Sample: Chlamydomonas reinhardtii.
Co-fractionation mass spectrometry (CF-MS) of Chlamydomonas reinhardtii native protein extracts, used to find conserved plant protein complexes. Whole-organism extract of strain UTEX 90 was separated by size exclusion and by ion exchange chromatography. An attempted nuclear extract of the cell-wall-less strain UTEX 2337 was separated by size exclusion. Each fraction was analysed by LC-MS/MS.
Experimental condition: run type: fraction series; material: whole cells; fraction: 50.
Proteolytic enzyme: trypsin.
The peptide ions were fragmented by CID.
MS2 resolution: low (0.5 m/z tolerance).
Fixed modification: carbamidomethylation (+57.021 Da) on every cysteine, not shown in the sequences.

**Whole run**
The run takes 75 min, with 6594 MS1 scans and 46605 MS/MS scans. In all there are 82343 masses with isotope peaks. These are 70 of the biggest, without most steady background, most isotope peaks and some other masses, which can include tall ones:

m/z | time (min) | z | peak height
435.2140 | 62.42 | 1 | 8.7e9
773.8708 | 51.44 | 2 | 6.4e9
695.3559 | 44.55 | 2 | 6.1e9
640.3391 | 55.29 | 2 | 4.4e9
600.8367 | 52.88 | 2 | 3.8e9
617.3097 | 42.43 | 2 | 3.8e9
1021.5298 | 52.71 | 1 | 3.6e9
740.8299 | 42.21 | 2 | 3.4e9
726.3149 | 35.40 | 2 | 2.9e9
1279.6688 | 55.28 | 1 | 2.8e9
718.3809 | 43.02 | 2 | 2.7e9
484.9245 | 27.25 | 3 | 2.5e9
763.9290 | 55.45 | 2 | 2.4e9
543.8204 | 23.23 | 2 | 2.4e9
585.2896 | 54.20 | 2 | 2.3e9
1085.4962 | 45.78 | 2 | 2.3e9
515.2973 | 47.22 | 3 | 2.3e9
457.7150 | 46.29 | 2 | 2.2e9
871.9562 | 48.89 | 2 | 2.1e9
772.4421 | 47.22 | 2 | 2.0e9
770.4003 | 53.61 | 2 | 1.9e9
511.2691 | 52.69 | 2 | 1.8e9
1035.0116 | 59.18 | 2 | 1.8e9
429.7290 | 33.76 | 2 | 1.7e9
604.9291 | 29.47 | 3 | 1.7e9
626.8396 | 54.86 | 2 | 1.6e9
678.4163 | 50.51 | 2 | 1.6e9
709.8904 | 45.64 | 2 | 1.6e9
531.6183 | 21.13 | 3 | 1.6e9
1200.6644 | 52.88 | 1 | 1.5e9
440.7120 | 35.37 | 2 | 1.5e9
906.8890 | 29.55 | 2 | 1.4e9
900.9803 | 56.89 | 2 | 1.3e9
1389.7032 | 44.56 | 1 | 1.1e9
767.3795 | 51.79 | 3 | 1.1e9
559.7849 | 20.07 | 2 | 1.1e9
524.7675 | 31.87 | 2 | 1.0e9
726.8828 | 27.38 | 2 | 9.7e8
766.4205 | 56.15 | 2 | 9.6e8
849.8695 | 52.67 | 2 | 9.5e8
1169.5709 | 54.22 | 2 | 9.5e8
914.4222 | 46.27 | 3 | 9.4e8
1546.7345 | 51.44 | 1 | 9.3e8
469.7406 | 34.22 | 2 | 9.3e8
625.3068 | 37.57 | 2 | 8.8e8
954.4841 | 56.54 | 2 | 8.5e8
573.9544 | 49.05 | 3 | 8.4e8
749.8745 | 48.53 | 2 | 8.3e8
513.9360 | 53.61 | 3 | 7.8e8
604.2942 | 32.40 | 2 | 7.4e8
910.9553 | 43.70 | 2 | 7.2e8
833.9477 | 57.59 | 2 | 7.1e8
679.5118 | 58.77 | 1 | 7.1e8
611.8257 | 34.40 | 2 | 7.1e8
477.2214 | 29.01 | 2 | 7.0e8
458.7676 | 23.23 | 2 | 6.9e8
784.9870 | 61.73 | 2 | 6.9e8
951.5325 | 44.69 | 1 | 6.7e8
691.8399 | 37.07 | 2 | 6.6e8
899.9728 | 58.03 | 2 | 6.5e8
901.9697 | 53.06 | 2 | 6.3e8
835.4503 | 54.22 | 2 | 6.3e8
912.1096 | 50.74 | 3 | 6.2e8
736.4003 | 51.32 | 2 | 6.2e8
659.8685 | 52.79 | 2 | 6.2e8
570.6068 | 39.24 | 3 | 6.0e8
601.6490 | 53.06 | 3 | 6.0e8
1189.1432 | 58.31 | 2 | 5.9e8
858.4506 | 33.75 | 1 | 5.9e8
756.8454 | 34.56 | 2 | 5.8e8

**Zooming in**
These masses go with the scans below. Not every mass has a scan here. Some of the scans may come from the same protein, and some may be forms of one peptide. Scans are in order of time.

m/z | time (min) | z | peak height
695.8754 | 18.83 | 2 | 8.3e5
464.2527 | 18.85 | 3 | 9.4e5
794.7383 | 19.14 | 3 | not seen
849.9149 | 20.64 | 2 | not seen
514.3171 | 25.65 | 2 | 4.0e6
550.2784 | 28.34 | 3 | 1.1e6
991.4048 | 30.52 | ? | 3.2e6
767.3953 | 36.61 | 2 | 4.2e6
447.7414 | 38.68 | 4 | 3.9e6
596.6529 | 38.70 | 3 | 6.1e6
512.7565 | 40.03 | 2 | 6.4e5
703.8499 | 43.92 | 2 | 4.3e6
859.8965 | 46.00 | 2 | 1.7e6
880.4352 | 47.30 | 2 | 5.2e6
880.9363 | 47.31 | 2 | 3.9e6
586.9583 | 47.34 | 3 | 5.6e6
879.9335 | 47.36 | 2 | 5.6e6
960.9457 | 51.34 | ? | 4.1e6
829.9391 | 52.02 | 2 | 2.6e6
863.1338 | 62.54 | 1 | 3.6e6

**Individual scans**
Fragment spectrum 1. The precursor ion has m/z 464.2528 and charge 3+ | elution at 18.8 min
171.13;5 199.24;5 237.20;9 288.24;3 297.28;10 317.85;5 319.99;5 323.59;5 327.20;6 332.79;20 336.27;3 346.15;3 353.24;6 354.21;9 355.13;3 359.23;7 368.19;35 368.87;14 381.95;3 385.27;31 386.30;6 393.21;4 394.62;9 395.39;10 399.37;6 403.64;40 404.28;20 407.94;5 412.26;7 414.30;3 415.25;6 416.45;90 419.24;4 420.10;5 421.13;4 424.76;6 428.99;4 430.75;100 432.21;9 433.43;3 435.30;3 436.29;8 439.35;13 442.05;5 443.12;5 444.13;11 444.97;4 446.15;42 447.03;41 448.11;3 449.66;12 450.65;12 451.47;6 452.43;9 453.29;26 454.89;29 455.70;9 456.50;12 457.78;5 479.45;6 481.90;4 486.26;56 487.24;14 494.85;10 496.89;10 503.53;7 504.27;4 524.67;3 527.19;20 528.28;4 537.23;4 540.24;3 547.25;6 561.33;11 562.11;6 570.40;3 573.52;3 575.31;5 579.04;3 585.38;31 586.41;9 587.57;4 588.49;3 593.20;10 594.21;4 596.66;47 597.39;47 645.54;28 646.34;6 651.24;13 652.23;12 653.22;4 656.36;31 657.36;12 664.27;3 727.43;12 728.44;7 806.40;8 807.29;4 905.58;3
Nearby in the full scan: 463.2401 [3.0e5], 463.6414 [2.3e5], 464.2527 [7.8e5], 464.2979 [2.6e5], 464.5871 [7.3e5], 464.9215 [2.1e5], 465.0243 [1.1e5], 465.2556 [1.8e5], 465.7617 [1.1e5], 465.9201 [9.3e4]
Fragment ions: 288.24 [y2 +LR], 385.27 [y3 +P], 486.26 [y4 +T], 585.38 [y5 +V], 656.36 [y6 +A], 727.43 [y7 +A], 496.89 [y10^2 +GHA], 561.33 [y11^2 +E], 596.66 [y12^2 +A], 645.54 [y13^2 +P], 430.75 [y13^3], 593.20 [b6], 297.28 [b6^2], 664.27 [b7 +A], 332.79 [b7^2], 368.19 [b8^2 +A], 806.40 [b9 +A], 403.64 [b9^2], 453.29 [b10^2 +V], 494.85 [b11-H2O^2], 171.13 [a2], 386.30 [y3+i], 487.24 [y4+i], 586.41 [y5+i], 594.21 [b6+i], 657.36 [y6+i], 728.44 [y7+i], 807.29 [b9+i]
Hits:
- TPAEGHAAAVTPLR (0.99)
Protein: SRCR domain-containing protein (CHLRE_02g097221v5, A0A2K3E233)

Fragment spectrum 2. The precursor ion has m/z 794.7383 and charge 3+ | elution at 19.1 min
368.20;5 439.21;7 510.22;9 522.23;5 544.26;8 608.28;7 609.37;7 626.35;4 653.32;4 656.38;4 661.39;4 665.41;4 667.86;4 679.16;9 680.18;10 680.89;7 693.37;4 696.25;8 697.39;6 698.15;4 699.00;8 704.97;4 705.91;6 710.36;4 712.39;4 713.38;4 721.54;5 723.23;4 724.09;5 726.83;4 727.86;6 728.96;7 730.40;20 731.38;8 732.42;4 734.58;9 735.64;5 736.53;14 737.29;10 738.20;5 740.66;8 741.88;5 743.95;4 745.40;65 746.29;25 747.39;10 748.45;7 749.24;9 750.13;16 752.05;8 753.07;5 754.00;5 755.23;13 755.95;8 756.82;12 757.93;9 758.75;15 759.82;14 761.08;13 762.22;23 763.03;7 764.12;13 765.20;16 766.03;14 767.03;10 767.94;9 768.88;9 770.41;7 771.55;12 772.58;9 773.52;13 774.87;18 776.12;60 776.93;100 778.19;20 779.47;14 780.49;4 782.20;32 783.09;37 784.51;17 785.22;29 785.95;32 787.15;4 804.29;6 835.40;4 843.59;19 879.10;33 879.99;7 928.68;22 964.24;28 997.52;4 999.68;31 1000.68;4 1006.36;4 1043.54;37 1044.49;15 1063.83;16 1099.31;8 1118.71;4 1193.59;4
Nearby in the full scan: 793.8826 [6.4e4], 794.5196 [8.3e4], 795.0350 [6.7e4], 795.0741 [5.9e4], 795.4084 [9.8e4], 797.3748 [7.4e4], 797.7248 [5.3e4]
Fragment ions: 804.29 [y9], 1043.54 [y12 +PAA], 843.59 [y19^2], 879.10 [y20^2 +A], 928.68 [y21^2 +V], 964.24 [y22^2 +A], 999.68 [y23^2 +A], 1063.83 [y25^2 +GA], 1099.31 [y26^2 +A], 626.35 [b8], 544.26 [y6-H2O], 730.40 [y8-NH3], 368.20 [b5-NH3], 439.21 [b6-NH3], 510.22 [b7-NH3], 608.28 [b8-H2O], 779.47 [b10-NH3], 745.40 [b18-H2O^2], 731.38 [y8-NH3+i], 780.49 [b10-NH3+i], 1044.49 [y12+i]
Hits:
- QGAGAAAVAVGPSSSKPAAGGQTEAGGK (0.90)
Protein: SAM-dependent MTase RsmB/NOP-type domain-containing protein (CHLRE_06g273413v5, A0A2K3DNJ8)

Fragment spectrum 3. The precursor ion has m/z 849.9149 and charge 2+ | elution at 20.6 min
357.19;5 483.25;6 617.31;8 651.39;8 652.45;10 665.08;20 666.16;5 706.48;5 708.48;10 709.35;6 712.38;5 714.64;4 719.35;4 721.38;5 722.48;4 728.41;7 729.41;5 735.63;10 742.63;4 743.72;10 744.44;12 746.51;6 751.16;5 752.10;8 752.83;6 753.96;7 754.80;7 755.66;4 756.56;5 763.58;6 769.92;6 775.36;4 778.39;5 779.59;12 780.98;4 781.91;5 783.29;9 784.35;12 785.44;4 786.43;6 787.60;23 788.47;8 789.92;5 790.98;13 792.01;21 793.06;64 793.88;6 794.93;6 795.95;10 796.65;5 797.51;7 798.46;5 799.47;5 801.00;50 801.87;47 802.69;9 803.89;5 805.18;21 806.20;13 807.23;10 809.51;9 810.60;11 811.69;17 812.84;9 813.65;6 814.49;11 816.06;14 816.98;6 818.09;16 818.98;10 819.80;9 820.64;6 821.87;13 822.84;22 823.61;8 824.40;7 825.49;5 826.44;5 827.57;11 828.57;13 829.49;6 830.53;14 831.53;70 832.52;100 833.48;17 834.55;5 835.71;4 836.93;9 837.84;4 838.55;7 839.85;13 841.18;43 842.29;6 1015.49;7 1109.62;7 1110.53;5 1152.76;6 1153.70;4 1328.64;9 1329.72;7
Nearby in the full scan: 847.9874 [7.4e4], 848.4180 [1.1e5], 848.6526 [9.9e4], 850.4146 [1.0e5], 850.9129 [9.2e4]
Fragment ions: 617.31 [y4], 1015.49 [y8], 1328.64 [y11 +PSE], 665.08 [y11^2], 708.48 [y12^2 +S], 841.18 [parent-H2O^2], 1329.72 [y11+i]
Hits:
- IVASPSESSSHWQQR (0.90)
Protein: Sulfite oxidase (CHLRE_04g217929v5, A8JEP4)

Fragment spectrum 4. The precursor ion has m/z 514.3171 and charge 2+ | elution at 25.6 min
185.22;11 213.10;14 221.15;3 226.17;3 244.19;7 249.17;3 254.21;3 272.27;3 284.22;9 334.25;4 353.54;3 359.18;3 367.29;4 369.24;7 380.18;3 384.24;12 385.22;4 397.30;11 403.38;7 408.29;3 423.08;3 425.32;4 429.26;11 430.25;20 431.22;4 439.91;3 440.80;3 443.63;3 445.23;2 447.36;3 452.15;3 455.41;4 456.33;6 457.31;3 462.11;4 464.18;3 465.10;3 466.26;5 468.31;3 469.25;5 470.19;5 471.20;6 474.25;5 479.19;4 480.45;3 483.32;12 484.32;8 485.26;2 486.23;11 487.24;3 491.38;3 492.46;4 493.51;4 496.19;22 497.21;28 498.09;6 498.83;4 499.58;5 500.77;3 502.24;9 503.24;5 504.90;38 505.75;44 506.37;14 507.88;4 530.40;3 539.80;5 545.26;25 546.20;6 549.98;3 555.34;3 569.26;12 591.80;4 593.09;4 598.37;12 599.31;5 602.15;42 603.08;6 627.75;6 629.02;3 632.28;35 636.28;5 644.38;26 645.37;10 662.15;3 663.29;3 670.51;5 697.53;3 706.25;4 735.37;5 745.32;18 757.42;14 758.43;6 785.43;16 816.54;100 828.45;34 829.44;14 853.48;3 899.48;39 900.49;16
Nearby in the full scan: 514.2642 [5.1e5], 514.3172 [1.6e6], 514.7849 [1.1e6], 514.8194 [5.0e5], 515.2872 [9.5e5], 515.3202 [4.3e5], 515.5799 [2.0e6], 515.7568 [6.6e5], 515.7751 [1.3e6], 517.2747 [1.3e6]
Fragment ions: 359.18 [y3 +LAR], 430.25 [y4 +A], 545.26 [y5 +D], 644.38 [y6 +V], 757.42 [y7 +L], 828.45 [y8 +A], 899.48 [y9 +A], 384.24 [b4], 483.32 [b5 +V], 598.37 [b6 +D], 853.48 [b9 +ALA], 254.21 [b3-NH3], 367.29 [b4-NH3], 466.26 [b5-NH3], 505.75 [parent-H2O^2], 385.22 [b4+i], 431.22 [y4+i], 546.20 [y5+i], 599.31 [b6+i], 645.37 [y6+i], 758.43 [y7+i], 829.44 [y8+i], 900.49 [y9+i]
Hits:
- KAALVDALAR (0.99)
Protein: tripeptidyl-peptidase II (CHLRE_16g675350v5, A0A2K3CVF8)

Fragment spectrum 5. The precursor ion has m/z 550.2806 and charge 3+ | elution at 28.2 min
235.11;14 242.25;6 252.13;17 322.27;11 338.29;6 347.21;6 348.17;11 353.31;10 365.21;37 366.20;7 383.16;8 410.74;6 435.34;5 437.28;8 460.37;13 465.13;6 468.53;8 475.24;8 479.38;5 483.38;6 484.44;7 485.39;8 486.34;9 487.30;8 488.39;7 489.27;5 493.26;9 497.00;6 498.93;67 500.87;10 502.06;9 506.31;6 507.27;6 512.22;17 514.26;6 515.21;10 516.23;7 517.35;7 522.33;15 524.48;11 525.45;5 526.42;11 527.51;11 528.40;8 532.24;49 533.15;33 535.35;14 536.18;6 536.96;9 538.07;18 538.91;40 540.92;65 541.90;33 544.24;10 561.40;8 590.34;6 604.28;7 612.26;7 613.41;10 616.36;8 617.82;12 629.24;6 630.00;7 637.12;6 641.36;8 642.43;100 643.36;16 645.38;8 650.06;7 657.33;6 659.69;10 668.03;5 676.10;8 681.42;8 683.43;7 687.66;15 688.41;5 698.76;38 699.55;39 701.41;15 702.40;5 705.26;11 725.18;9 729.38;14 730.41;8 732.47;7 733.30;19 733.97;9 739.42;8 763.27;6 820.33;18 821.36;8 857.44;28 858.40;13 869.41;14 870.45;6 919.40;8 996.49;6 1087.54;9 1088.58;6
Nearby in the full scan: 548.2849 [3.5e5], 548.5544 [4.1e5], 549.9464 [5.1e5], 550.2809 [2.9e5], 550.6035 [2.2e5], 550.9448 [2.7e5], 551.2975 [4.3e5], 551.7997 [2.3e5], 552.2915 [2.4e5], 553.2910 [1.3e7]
Fragment ions: 338.29 [y2 +YR], 475.24 [y3 +H], 604.28 [y4 +E], 705.26 [y5 +T], 353.31 [y5^2], 820.33 [y6 +D], 919.40 [y7 +V], 460.37 [y7^2], 1087.54 [y9 +PA], 642.43 [y11^2 +PV], 698.76 [y12^2 +L], 512.22 [y13^3 +H], 252.13 [b2 +NH], 561.40 [b5 +LPV], 729.38 [b7 +PA], 235.11 [b2-NH3], 347.21 [b3-H2O], 348.17 [b3-NH3], 641.36 [b6-NH3], 365.21 [b3 or b7^2], 730.41 [b7+i], 821.36 [y6+i], 1088.58 [y9+i]
Hits:
- NHLPVPAVDTEHYR picked at isotope +1 (0.99)
Protein: Sulfite oxidase (CHLRE_04g217929v5, A8JEP4)

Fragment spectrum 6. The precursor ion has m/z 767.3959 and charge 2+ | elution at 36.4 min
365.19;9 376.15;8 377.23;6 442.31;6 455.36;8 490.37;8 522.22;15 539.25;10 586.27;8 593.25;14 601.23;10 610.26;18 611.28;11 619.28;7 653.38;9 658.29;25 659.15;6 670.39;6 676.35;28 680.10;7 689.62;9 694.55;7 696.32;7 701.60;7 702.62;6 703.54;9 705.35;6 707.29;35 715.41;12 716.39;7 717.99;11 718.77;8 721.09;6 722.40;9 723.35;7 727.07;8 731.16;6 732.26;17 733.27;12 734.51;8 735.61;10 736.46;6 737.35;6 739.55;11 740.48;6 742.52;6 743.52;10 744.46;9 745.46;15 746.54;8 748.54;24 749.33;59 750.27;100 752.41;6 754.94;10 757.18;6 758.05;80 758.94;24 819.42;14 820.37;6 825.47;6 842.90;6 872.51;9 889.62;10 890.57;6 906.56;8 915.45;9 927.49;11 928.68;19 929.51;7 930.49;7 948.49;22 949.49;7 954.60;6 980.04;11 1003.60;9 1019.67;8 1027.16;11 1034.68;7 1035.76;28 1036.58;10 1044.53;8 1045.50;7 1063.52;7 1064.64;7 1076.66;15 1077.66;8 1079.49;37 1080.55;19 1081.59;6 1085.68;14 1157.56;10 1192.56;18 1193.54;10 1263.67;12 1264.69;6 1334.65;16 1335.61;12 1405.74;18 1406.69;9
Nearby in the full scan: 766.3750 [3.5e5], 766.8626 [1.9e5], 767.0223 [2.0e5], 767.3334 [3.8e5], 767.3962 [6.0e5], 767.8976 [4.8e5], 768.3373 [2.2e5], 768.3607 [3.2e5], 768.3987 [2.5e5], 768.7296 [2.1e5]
Fragment ions: 377.23 [y3 +TEK], 490.37 [y4 +L], 619.28 [y5 +E], 819.42 [y7 +AE], 948.49 [y8 +E], 1079.49 [y9 +M], 1192.56 [y10 +L], 1263.67 [y11 +A], 1334.65 [y12 +A], 1405.74 [y13 +A], 703.54 [y13^2], 455.36 [b5], 586.27 [b6 +M], 715.41 [b7 +E], 915.45 [b9 +AE], 1044.53 [b10 +E], 1157.56 [b11 +L], 758.05 [parent-H2O^2], 820.37 [y7+i], 949.49 [y8+i], 1080.55 [y9+i], 1193.54 [y10+i], 1264.69 [y11+i], 1335.61 [y12+i], 1406.69 [y13+i]
Hits:
- KAAALMEAEELTEK (0.99)
Protein: tripeptidyl-peptidase II (CHLRE_16g675350v5, A0A2K3CVF8)

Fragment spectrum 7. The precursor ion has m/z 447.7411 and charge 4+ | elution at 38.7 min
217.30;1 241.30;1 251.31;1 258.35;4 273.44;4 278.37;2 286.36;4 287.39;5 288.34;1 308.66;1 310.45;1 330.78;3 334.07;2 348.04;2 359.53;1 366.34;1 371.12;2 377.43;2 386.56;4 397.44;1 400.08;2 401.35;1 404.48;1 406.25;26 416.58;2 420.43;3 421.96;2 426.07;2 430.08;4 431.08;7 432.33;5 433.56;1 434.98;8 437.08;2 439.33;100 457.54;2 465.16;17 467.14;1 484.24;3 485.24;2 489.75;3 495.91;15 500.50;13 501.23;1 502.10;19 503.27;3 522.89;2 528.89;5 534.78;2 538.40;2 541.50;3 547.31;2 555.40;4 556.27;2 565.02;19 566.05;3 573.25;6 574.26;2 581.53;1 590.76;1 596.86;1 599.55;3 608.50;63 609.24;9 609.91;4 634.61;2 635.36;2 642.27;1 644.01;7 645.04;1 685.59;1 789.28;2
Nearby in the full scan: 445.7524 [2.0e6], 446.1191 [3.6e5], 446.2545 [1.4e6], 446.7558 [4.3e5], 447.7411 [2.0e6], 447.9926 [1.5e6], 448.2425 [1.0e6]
Fragment ions: 465.16 [y8^2], 500.50 [y9^2 +A], 565.02 [y10^2 +E], 608.50 [y11^2 +S], 406.25 [y11^3], 644.01 [y12^2 +A], 502.10 [b4], 573.25 [b5 +A], 789.28 [b7 +SE], 484.24 [b4-H2O], 503.27 [b4+i], 574.26 [b5+i]
Hits:
- WVDTASEAPHLLLHAK (0.99)
Protein: tripeptidyl-peptidase II (CHLRE_16g675350v5, A0A2K3CVF8)

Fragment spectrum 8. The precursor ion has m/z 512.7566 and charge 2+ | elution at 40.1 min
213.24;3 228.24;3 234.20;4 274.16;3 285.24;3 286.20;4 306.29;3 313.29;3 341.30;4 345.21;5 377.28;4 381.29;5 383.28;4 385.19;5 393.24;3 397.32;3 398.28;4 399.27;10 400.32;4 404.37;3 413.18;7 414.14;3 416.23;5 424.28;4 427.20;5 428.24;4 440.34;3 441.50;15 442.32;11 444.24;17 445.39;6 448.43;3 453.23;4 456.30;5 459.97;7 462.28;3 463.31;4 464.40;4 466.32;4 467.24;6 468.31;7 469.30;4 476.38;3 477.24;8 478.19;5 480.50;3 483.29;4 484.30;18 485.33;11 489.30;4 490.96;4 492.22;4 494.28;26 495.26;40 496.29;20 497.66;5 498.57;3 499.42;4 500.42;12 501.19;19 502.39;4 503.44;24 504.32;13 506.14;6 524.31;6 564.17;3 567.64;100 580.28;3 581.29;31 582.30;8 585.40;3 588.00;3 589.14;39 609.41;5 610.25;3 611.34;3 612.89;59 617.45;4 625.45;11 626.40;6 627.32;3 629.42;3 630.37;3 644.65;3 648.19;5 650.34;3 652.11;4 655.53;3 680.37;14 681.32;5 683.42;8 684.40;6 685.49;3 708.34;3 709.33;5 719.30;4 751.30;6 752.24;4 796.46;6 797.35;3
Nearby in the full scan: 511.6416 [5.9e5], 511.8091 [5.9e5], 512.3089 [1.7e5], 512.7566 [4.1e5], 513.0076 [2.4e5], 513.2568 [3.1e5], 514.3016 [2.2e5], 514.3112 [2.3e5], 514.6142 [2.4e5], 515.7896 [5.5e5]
Fragment ions: 306.29 [y2 +MR], 377.28 [y3 +A], 524.31 [y4 +F], 581.29 [y5 +G], 680.37 [y6 +V], 274.16 [b3 +AAM], 345.21 [b4 +A], 444.24 [b5 +V], 501.19 [b6 +G], 719.30 [b8 +FA], 483.29 [b6-H2O], 445.39 [b5+i], 582.30 [y5+i], 681.32 [y6+i]
Hits:
- AAMAVGFAMR (0.99)
Protein: Uncharacterized protein (CHLRE_04g217910v5, A8JEQ7)

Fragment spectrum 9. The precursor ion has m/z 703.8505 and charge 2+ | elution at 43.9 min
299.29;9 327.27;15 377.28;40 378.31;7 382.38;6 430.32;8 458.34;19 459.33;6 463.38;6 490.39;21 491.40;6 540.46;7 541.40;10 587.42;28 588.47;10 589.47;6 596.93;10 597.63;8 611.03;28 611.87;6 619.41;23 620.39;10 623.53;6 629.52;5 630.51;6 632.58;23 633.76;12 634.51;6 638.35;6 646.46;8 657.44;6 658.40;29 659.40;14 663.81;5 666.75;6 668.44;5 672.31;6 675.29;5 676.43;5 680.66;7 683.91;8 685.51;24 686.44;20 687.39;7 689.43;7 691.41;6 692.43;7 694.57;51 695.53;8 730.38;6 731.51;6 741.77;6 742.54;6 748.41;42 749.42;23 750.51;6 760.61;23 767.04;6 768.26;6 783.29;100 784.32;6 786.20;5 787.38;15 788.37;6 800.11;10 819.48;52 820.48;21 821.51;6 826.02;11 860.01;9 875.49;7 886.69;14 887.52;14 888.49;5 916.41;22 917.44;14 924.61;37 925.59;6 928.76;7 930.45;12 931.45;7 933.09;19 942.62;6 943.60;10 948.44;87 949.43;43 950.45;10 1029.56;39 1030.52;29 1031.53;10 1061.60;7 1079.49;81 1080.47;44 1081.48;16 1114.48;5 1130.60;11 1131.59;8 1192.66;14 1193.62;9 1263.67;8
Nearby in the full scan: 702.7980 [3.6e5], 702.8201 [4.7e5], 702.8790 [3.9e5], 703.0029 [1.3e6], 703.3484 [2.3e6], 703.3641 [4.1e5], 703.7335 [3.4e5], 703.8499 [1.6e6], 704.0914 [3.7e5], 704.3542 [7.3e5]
Fragment ions: 377.28 [y3 +TEK], 490.39 [y4 +L], 619.41 [y5 +E], 748.41 [y6 +E], 819.48 [y7 +A], 948.44 [y8 +E], 1079.49 [y9 +M], 540.46 [y9^2], 1192.66 [y10 +L], 596.93 [y10^2], 1263.67 [y11 +A], 632.58 [y11^2], 327.27 [b4], 458.34 [b5 +M], 587.42 [b6 +E], 658.40 [b7 +A], 787.38 [b8 +E], 916.41 [b9 +E], 1029.56 [b10 +L], 1130.60 [b11 +T], 730.38 [y6-H2O], 1061.60 [y9-H2O], 299.29 [a4], 430.32 [a5], 694.57 [parent-H2O^2], 378.31 [y3+i], 459.33 [b5+i], 491.40 [y4+i], 588.47 [b6+i], 620.39 [y5+i], 659.40 [b7+i], 749.42 [y6+i], 788.37 [b8+i], 820.48 [y7+i], 917.44 [b9+i], 949.43 [y8+i], 1030.52 [b10+i], 1080.47 [y9+i], 1131.59 [b11+i], 1193.62 [y10+i]
Hits:
- AAALMEAEELTEK picked at isotope +1 (0.99)
Protein: tripeptidyl-peptidase II (CHLRE_16g675350v5, A0A2K3CVF8)

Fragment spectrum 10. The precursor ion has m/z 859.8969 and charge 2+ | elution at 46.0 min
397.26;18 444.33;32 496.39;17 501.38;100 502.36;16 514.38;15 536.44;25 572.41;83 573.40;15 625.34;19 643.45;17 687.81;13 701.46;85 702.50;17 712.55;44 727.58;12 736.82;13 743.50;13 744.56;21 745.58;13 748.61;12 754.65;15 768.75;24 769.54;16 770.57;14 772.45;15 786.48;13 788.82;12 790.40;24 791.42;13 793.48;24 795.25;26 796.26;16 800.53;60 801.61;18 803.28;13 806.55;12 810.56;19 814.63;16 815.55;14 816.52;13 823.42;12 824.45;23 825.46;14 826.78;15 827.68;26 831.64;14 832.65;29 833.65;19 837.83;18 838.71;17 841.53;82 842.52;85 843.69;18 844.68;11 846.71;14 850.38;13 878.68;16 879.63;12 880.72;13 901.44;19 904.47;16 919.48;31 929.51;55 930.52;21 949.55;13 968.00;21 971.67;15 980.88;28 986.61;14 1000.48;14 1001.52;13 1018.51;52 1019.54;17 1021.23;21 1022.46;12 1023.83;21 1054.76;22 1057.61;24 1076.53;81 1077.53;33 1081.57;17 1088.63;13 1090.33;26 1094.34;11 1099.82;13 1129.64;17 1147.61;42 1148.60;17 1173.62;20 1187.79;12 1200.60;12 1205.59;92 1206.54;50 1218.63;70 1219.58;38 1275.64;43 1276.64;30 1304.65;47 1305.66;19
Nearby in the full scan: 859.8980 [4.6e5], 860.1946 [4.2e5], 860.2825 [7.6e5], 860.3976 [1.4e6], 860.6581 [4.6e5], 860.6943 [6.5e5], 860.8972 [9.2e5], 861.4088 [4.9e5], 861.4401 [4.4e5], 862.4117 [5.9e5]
Fragment ions: 444.33 [y4], 501.38 [y5 +G], 572.41 [y6 +A], 701.46 [y7 +E], 800.53 [y8 +V], 929.51 [y9 +E], 1076.53 [y10 +F], 1205.59 [y11 +E], 1304.65 [y12 +V], 514.38 [b5], 643.45 [b6 +E], 790.40 [b7 +F], 919.48 [b8 +E], 1018.51 [b9 +V], 1147.61 [b10 +E], 1218.63 [b11 +A], 1275.64 [b12 +G], 397.26 [b4-H2O], 496.39 [b5-H2O], 625.34 [b6-H2O], 772.45 [b7-H2O], 901.44 [b8-H2O], 1200.60 [b11-H2O], 502.36 [y5+i], 573.40 [y6+i], 702.50 [y7+i], 791.42 [b7+i], 801.61 [y8+i], 930.52 [y9+i], 1019.54 [b9+i], 1077.53 [y10+i], 1148.60 [b10+i], 1206.54 [y11+i], 1219.58 [b11+i], 1276.64 [b12+i], 1305.66 [y12+i]
Hits:
- EGEVVEFEVEAGPDGR (0.99)
Protein: Putative nucleic acid binding protein (Nab1, Q8GV23)

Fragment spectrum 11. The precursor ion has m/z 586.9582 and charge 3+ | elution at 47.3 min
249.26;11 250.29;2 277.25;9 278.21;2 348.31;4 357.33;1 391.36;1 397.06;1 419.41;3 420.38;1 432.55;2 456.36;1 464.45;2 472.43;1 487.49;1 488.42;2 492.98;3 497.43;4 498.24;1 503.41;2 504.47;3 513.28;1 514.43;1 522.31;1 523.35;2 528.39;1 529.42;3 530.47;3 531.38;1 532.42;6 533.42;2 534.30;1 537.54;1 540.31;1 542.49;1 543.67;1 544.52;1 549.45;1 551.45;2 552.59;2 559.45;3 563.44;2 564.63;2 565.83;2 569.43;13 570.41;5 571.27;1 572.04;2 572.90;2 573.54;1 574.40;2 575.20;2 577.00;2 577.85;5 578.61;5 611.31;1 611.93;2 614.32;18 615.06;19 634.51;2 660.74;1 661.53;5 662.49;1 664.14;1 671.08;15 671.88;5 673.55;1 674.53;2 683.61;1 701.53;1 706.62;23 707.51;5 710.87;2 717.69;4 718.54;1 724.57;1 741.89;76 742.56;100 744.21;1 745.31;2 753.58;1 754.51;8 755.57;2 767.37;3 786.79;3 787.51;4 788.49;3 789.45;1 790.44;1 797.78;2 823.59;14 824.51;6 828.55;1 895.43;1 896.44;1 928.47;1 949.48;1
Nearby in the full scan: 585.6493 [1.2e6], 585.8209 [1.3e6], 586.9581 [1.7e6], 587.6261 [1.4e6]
Fragment ions: 492.98 [y8^2], 614.32 [y10^2 +GW], 671.08 [y11^2 +L], 706.62 [y12^2 +A], 741.89 [y13^2 +A], 823.59 [y14^2 +Y], 277.25 [b2 +LY], 348.31 [b3 +A], 419.41 [b4 +A], 532.42 [b5 +L], 578.61 [b10^2], 569.43 [b10-H2O^2], 249.26 [a2], 420.38 [b4+i], 533.42 [b5+i]
Hits:
- LYAALGWGHWEAQEK (0.99)
Protein: tripeptidyl-peptidase II (CHLRE_16g675350v5, A0A2K3CVF8)

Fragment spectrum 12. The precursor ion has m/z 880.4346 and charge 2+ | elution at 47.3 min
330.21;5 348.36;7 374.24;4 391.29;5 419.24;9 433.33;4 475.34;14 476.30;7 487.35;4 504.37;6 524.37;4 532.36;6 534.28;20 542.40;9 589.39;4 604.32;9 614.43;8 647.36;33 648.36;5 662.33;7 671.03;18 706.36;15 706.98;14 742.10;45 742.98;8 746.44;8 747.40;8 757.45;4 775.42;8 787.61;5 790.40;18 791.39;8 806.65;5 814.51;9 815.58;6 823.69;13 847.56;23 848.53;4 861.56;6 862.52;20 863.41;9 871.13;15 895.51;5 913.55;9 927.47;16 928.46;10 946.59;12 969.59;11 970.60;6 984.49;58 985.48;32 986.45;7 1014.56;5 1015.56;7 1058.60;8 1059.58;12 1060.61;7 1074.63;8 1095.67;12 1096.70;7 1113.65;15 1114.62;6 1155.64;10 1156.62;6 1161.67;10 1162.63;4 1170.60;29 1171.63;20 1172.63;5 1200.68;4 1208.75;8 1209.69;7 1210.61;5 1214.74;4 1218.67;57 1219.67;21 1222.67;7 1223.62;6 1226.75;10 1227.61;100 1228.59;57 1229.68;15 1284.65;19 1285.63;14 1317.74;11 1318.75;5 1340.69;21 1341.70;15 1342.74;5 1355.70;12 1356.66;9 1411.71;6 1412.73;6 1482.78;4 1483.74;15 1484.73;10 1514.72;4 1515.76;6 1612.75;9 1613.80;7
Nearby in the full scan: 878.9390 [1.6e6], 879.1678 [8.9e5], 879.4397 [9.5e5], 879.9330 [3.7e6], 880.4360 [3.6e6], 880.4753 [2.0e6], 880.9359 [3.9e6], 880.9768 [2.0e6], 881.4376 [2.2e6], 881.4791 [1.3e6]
Fragment ions: 475.34 [y4], 604.32 [y5 +E], 790.40 [y6 +W], 927.47 [y7 +H], 984.49 [y8 +G], 1170.60 [y9 +W], 1227.61 [y10 +G], 614.43 [y10^2], 1340.69 [y11 +L], 671.03 [y11^2], 1411.71 [y12 +A], 706.36 [y12^2], 1482.78 [y13 +A], 742.10 [y13^2], 823.69 [y14^2 +Y], 348.36 [b3 +LYA], 419.24 [b4 +A], 532.36 [b5 +L], 589.39 [b6 +G], 775.42 [b7 +W], 969.59 [b9 +GH], 1155.64 [b10 +W], 1284.65 [b11 +E], 1355.70 [b12 +A], 1483.74 [b13 +Q], 1612.75 [b14 +E], 330.21 [b3-H2O], 757.45 [b7-H2O], 814.51 [b8-H2O], 391.29 [a4], 504.37 [a5], 871.13 [parent-H2O^2], 791.39 [y6+i], 815.58 [b8-H2O+i], 928.46 [y7+i], 970.60 [b9+i], 985.48 [y8+i], 1156.62 [b10+i], 1171.63 [y9+i], 1228.59 [y10+i], 1285.63 [b11+i], 1341.70 [y11+i], 1356.66 [b12+i], 1412.73 [y12+i], 1484.73 [b13+i], 1613.80 [b14+i]
Hits:
- LYAALGWGHWEAQEK picked at isotope +1 (0.99)
Protein: tripeptidyl-peptidase II (CHLRE_16g675350v5, A0A2K3CVF8)

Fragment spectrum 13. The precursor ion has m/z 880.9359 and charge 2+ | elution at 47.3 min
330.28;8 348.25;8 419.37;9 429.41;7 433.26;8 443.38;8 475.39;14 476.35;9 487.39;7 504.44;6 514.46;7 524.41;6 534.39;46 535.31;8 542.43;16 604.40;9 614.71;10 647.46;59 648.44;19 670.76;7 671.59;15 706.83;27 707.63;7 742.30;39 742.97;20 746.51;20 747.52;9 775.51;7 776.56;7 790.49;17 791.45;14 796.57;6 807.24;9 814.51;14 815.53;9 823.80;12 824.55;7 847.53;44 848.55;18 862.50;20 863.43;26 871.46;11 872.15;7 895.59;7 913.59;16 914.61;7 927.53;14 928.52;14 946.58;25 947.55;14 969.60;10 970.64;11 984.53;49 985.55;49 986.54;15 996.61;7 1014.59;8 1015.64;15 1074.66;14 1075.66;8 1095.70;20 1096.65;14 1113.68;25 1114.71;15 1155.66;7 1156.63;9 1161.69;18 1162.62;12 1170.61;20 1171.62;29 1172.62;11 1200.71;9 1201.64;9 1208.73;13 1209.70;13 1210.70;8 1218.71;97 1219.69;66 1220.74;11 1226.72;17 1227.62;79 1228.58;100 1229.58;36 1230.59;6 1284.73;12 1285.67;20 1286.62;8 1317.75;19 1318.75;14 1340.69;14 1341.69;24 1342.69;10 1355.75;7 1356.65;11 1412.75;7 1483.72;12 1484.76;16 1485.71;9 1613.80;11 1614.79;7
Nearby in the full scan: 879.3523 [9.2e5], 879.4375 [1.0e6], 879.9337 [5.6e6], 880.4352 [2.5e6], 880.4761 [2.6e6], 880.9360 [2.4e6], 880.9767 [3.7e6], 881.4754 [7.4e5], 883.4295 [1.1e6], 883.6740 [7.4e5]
Fragment ions: 475.39 [y4], 604.40 [y5 +E], 790.49 [y6 +W], 927.53 [y7 +H], 984.53 [y8 +G], 1170.61 [y9 +W], 1227.62 [y10 +G], 1340.69 [y11 +L], 670.76 [y11^2], 348.25 [b3 +LYA], 419.37 [b4 +A], 775.51 [b7 +LGW], 969.60 [b9 +GH], 1155.66 [b10 +W], 1284.73 [b11 +E], 1355.75 [b12 +A], 1483.72 [b13 +Q], 330.28 [b3-H2O], 514.46 [b5-H2O], 504.44 [a5], 742.30 [y13^2 or b13^2]
Hits:
- LYAALGWGHWEAQEK picked at isotope +2 (0.55)
- LYAALGWGHWEAQ[+0.9840]EK picked at isotope +1 (0.40)
Protein: tripeptidyl-peptidase II (CHLRE_16g675350v5, A0A2K3CVF8)

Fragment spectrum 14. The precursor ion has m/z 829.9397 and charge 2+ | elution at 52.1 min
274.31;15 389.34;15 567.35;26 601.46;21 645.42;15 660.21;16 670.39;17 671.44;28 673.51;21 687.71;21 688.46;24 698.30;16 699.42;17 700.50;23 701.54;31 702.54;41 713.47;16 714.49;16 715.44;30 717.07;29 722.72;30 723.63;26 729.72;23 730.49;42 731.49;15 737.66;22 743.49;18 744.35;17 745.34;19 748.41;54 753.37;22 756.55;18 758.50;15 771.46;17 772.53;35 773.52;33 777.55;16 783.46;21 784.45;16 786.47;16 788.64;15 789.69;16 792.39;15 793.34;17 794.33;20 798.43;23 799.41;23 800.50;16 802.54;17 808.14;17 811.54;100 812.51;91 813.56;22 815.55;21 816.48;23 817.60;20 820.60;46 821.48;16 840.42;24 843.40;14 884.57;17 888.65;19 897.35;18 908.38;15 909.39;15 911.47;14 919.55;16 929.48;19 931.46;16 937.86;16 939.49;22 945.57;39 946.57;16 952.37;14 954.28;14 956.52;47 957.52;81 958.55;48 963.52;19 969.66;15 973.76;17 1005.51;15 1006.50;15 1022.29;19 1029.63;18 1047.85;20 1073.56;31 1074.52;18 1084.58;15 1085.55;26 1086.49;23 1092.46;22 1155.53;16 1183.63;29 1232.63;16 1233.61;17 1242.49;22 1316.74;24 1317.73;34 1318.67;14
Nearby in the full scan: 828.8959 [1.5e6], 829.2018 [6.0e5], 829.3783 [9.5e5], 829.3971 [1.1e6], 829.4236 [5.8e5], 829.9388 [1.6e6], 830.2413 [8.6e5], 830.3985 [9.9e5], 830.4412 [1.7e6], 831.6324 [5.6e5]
Fragment ions: 274.31 [y2 +VR], 389.34 [y3 +D], 601.46 [y5 +LV], 702.54 [y6 +T], 888.65 [y7 +W], 945.57 [y8 +G], 1073.56 [y9 +Q], 717.07 [y12^2 +TEE], 714.49 [b6], 771.46 [b7 +G], 957.52 [b8 +W], 753.37 [b7-H2O], 939.49 [b8-H2O], 820.60 [parent-H2O^2], 946.57 [y8+i], 958.55 [b8+i], 1074.52 [y9+i]
Hits:
- ILTEEQGWTLVDVR (0.80)
- anything else (0.20)
Protein: Uncharacterized protein (CHLRE_04g217910v5, A8JEQ7), if the peptide is right

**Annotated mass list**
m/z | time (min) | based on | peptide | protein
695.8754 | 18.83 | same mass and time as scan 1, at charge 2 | TPAEGHAAAVTPLR | SRCR domain-containing protein (A0A2K3E233)
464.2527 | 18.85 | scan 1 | TPAEGHAAAVTPLR | SRCR domain-containing protein (A0A2K3E233)
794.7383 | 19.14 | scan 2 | QGAGAAAVAVGPSSSKPAAGGQTEAGGK | SAM-dependent MTase RsmB/NOP-type domain-containing protein (A0A2K3DNJ8)
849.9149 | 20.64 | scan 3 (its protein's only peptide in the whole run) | IVASPSESSSHWQQR | Sulfite oxidase (A8JEP4) (rests on one peptide)
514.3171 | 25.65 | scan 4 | KAALVDALAR | tripeptidyl-peptidase II (A0A2K3CVF8)
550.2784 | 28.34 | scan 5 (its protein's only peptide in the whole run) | NHLPVPAVDTEHYR picked at isotope +1 | Sulfite oxidase (A8JEP4) (rests on one peptide)
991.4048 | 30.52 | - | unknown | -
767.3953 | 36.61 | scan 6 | KAAALMEAEELTEK | tripeptidyl-peptidase II (A0A2K3CVF8)
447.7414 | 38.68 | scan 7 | WVDTASEAPHLLLHAK | tripeptidyl-peptidase II (A0A2K3CVF8)
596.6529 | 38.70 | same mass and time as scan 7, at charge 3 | WVDTASEAPHLLLHAK | tripeptidyl-peptidase II (A0A2K3CVF8)
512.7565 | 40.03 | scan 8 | AAMAVGFAMR | Uncharacterized protein (A8JEQ7)
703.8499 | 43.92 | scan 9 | AAALMEAEELTEK picked at isotope +1 | tripeptidyl-peptidase II (A0A2K3CVF8)
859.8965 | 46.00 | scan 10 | EGEVVEFEVEAGPDGR | Nab1
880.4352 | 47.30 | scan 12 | LYAALGWGHWEAQEK picked at isotope +1 | tripeptidyl-peptidase II (A0A2K3CVF8)
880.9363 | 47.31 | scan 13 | LYAALGWGHWEAQEK picked at isotope +2 (uncertain) | tripeptidyl-peptidase II (A0A2K3CVF8)
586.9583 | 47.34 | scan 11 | LYAALGWGHWEAQEK | tripeptidyl-peptidase II (A0A2K3CVF8)
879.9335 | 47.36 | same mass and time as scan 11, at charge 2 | LYAALGWGHWEAQEK | tripeptidyl-peptidase II (A0A2K3CVF8)
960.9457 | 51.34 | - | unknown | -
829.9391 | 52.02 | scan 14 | ILTEEQGWTLVDVR (uncertain) | Uncharacterized protein (A8JEQ7), if the peptide is right
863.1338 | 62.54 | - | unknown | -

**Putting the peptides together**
- Scans 3 and 5: 2 peptides of Sulfite oxidase (CHLRE_04g217929v5, A8JEP4). These scans cover residues 266-279 and 434-448 of its 605 residues.
- Scans 4, 6, 7, 9, 11, 12 and 13: 5 peptides of tripeptidyl-peptidase II (CHLRE_16g675350v5, A0A2K3CVF8). These scans cover residues 1307-1330, 1407-1422 and 1464-1478 of its 1492 residues.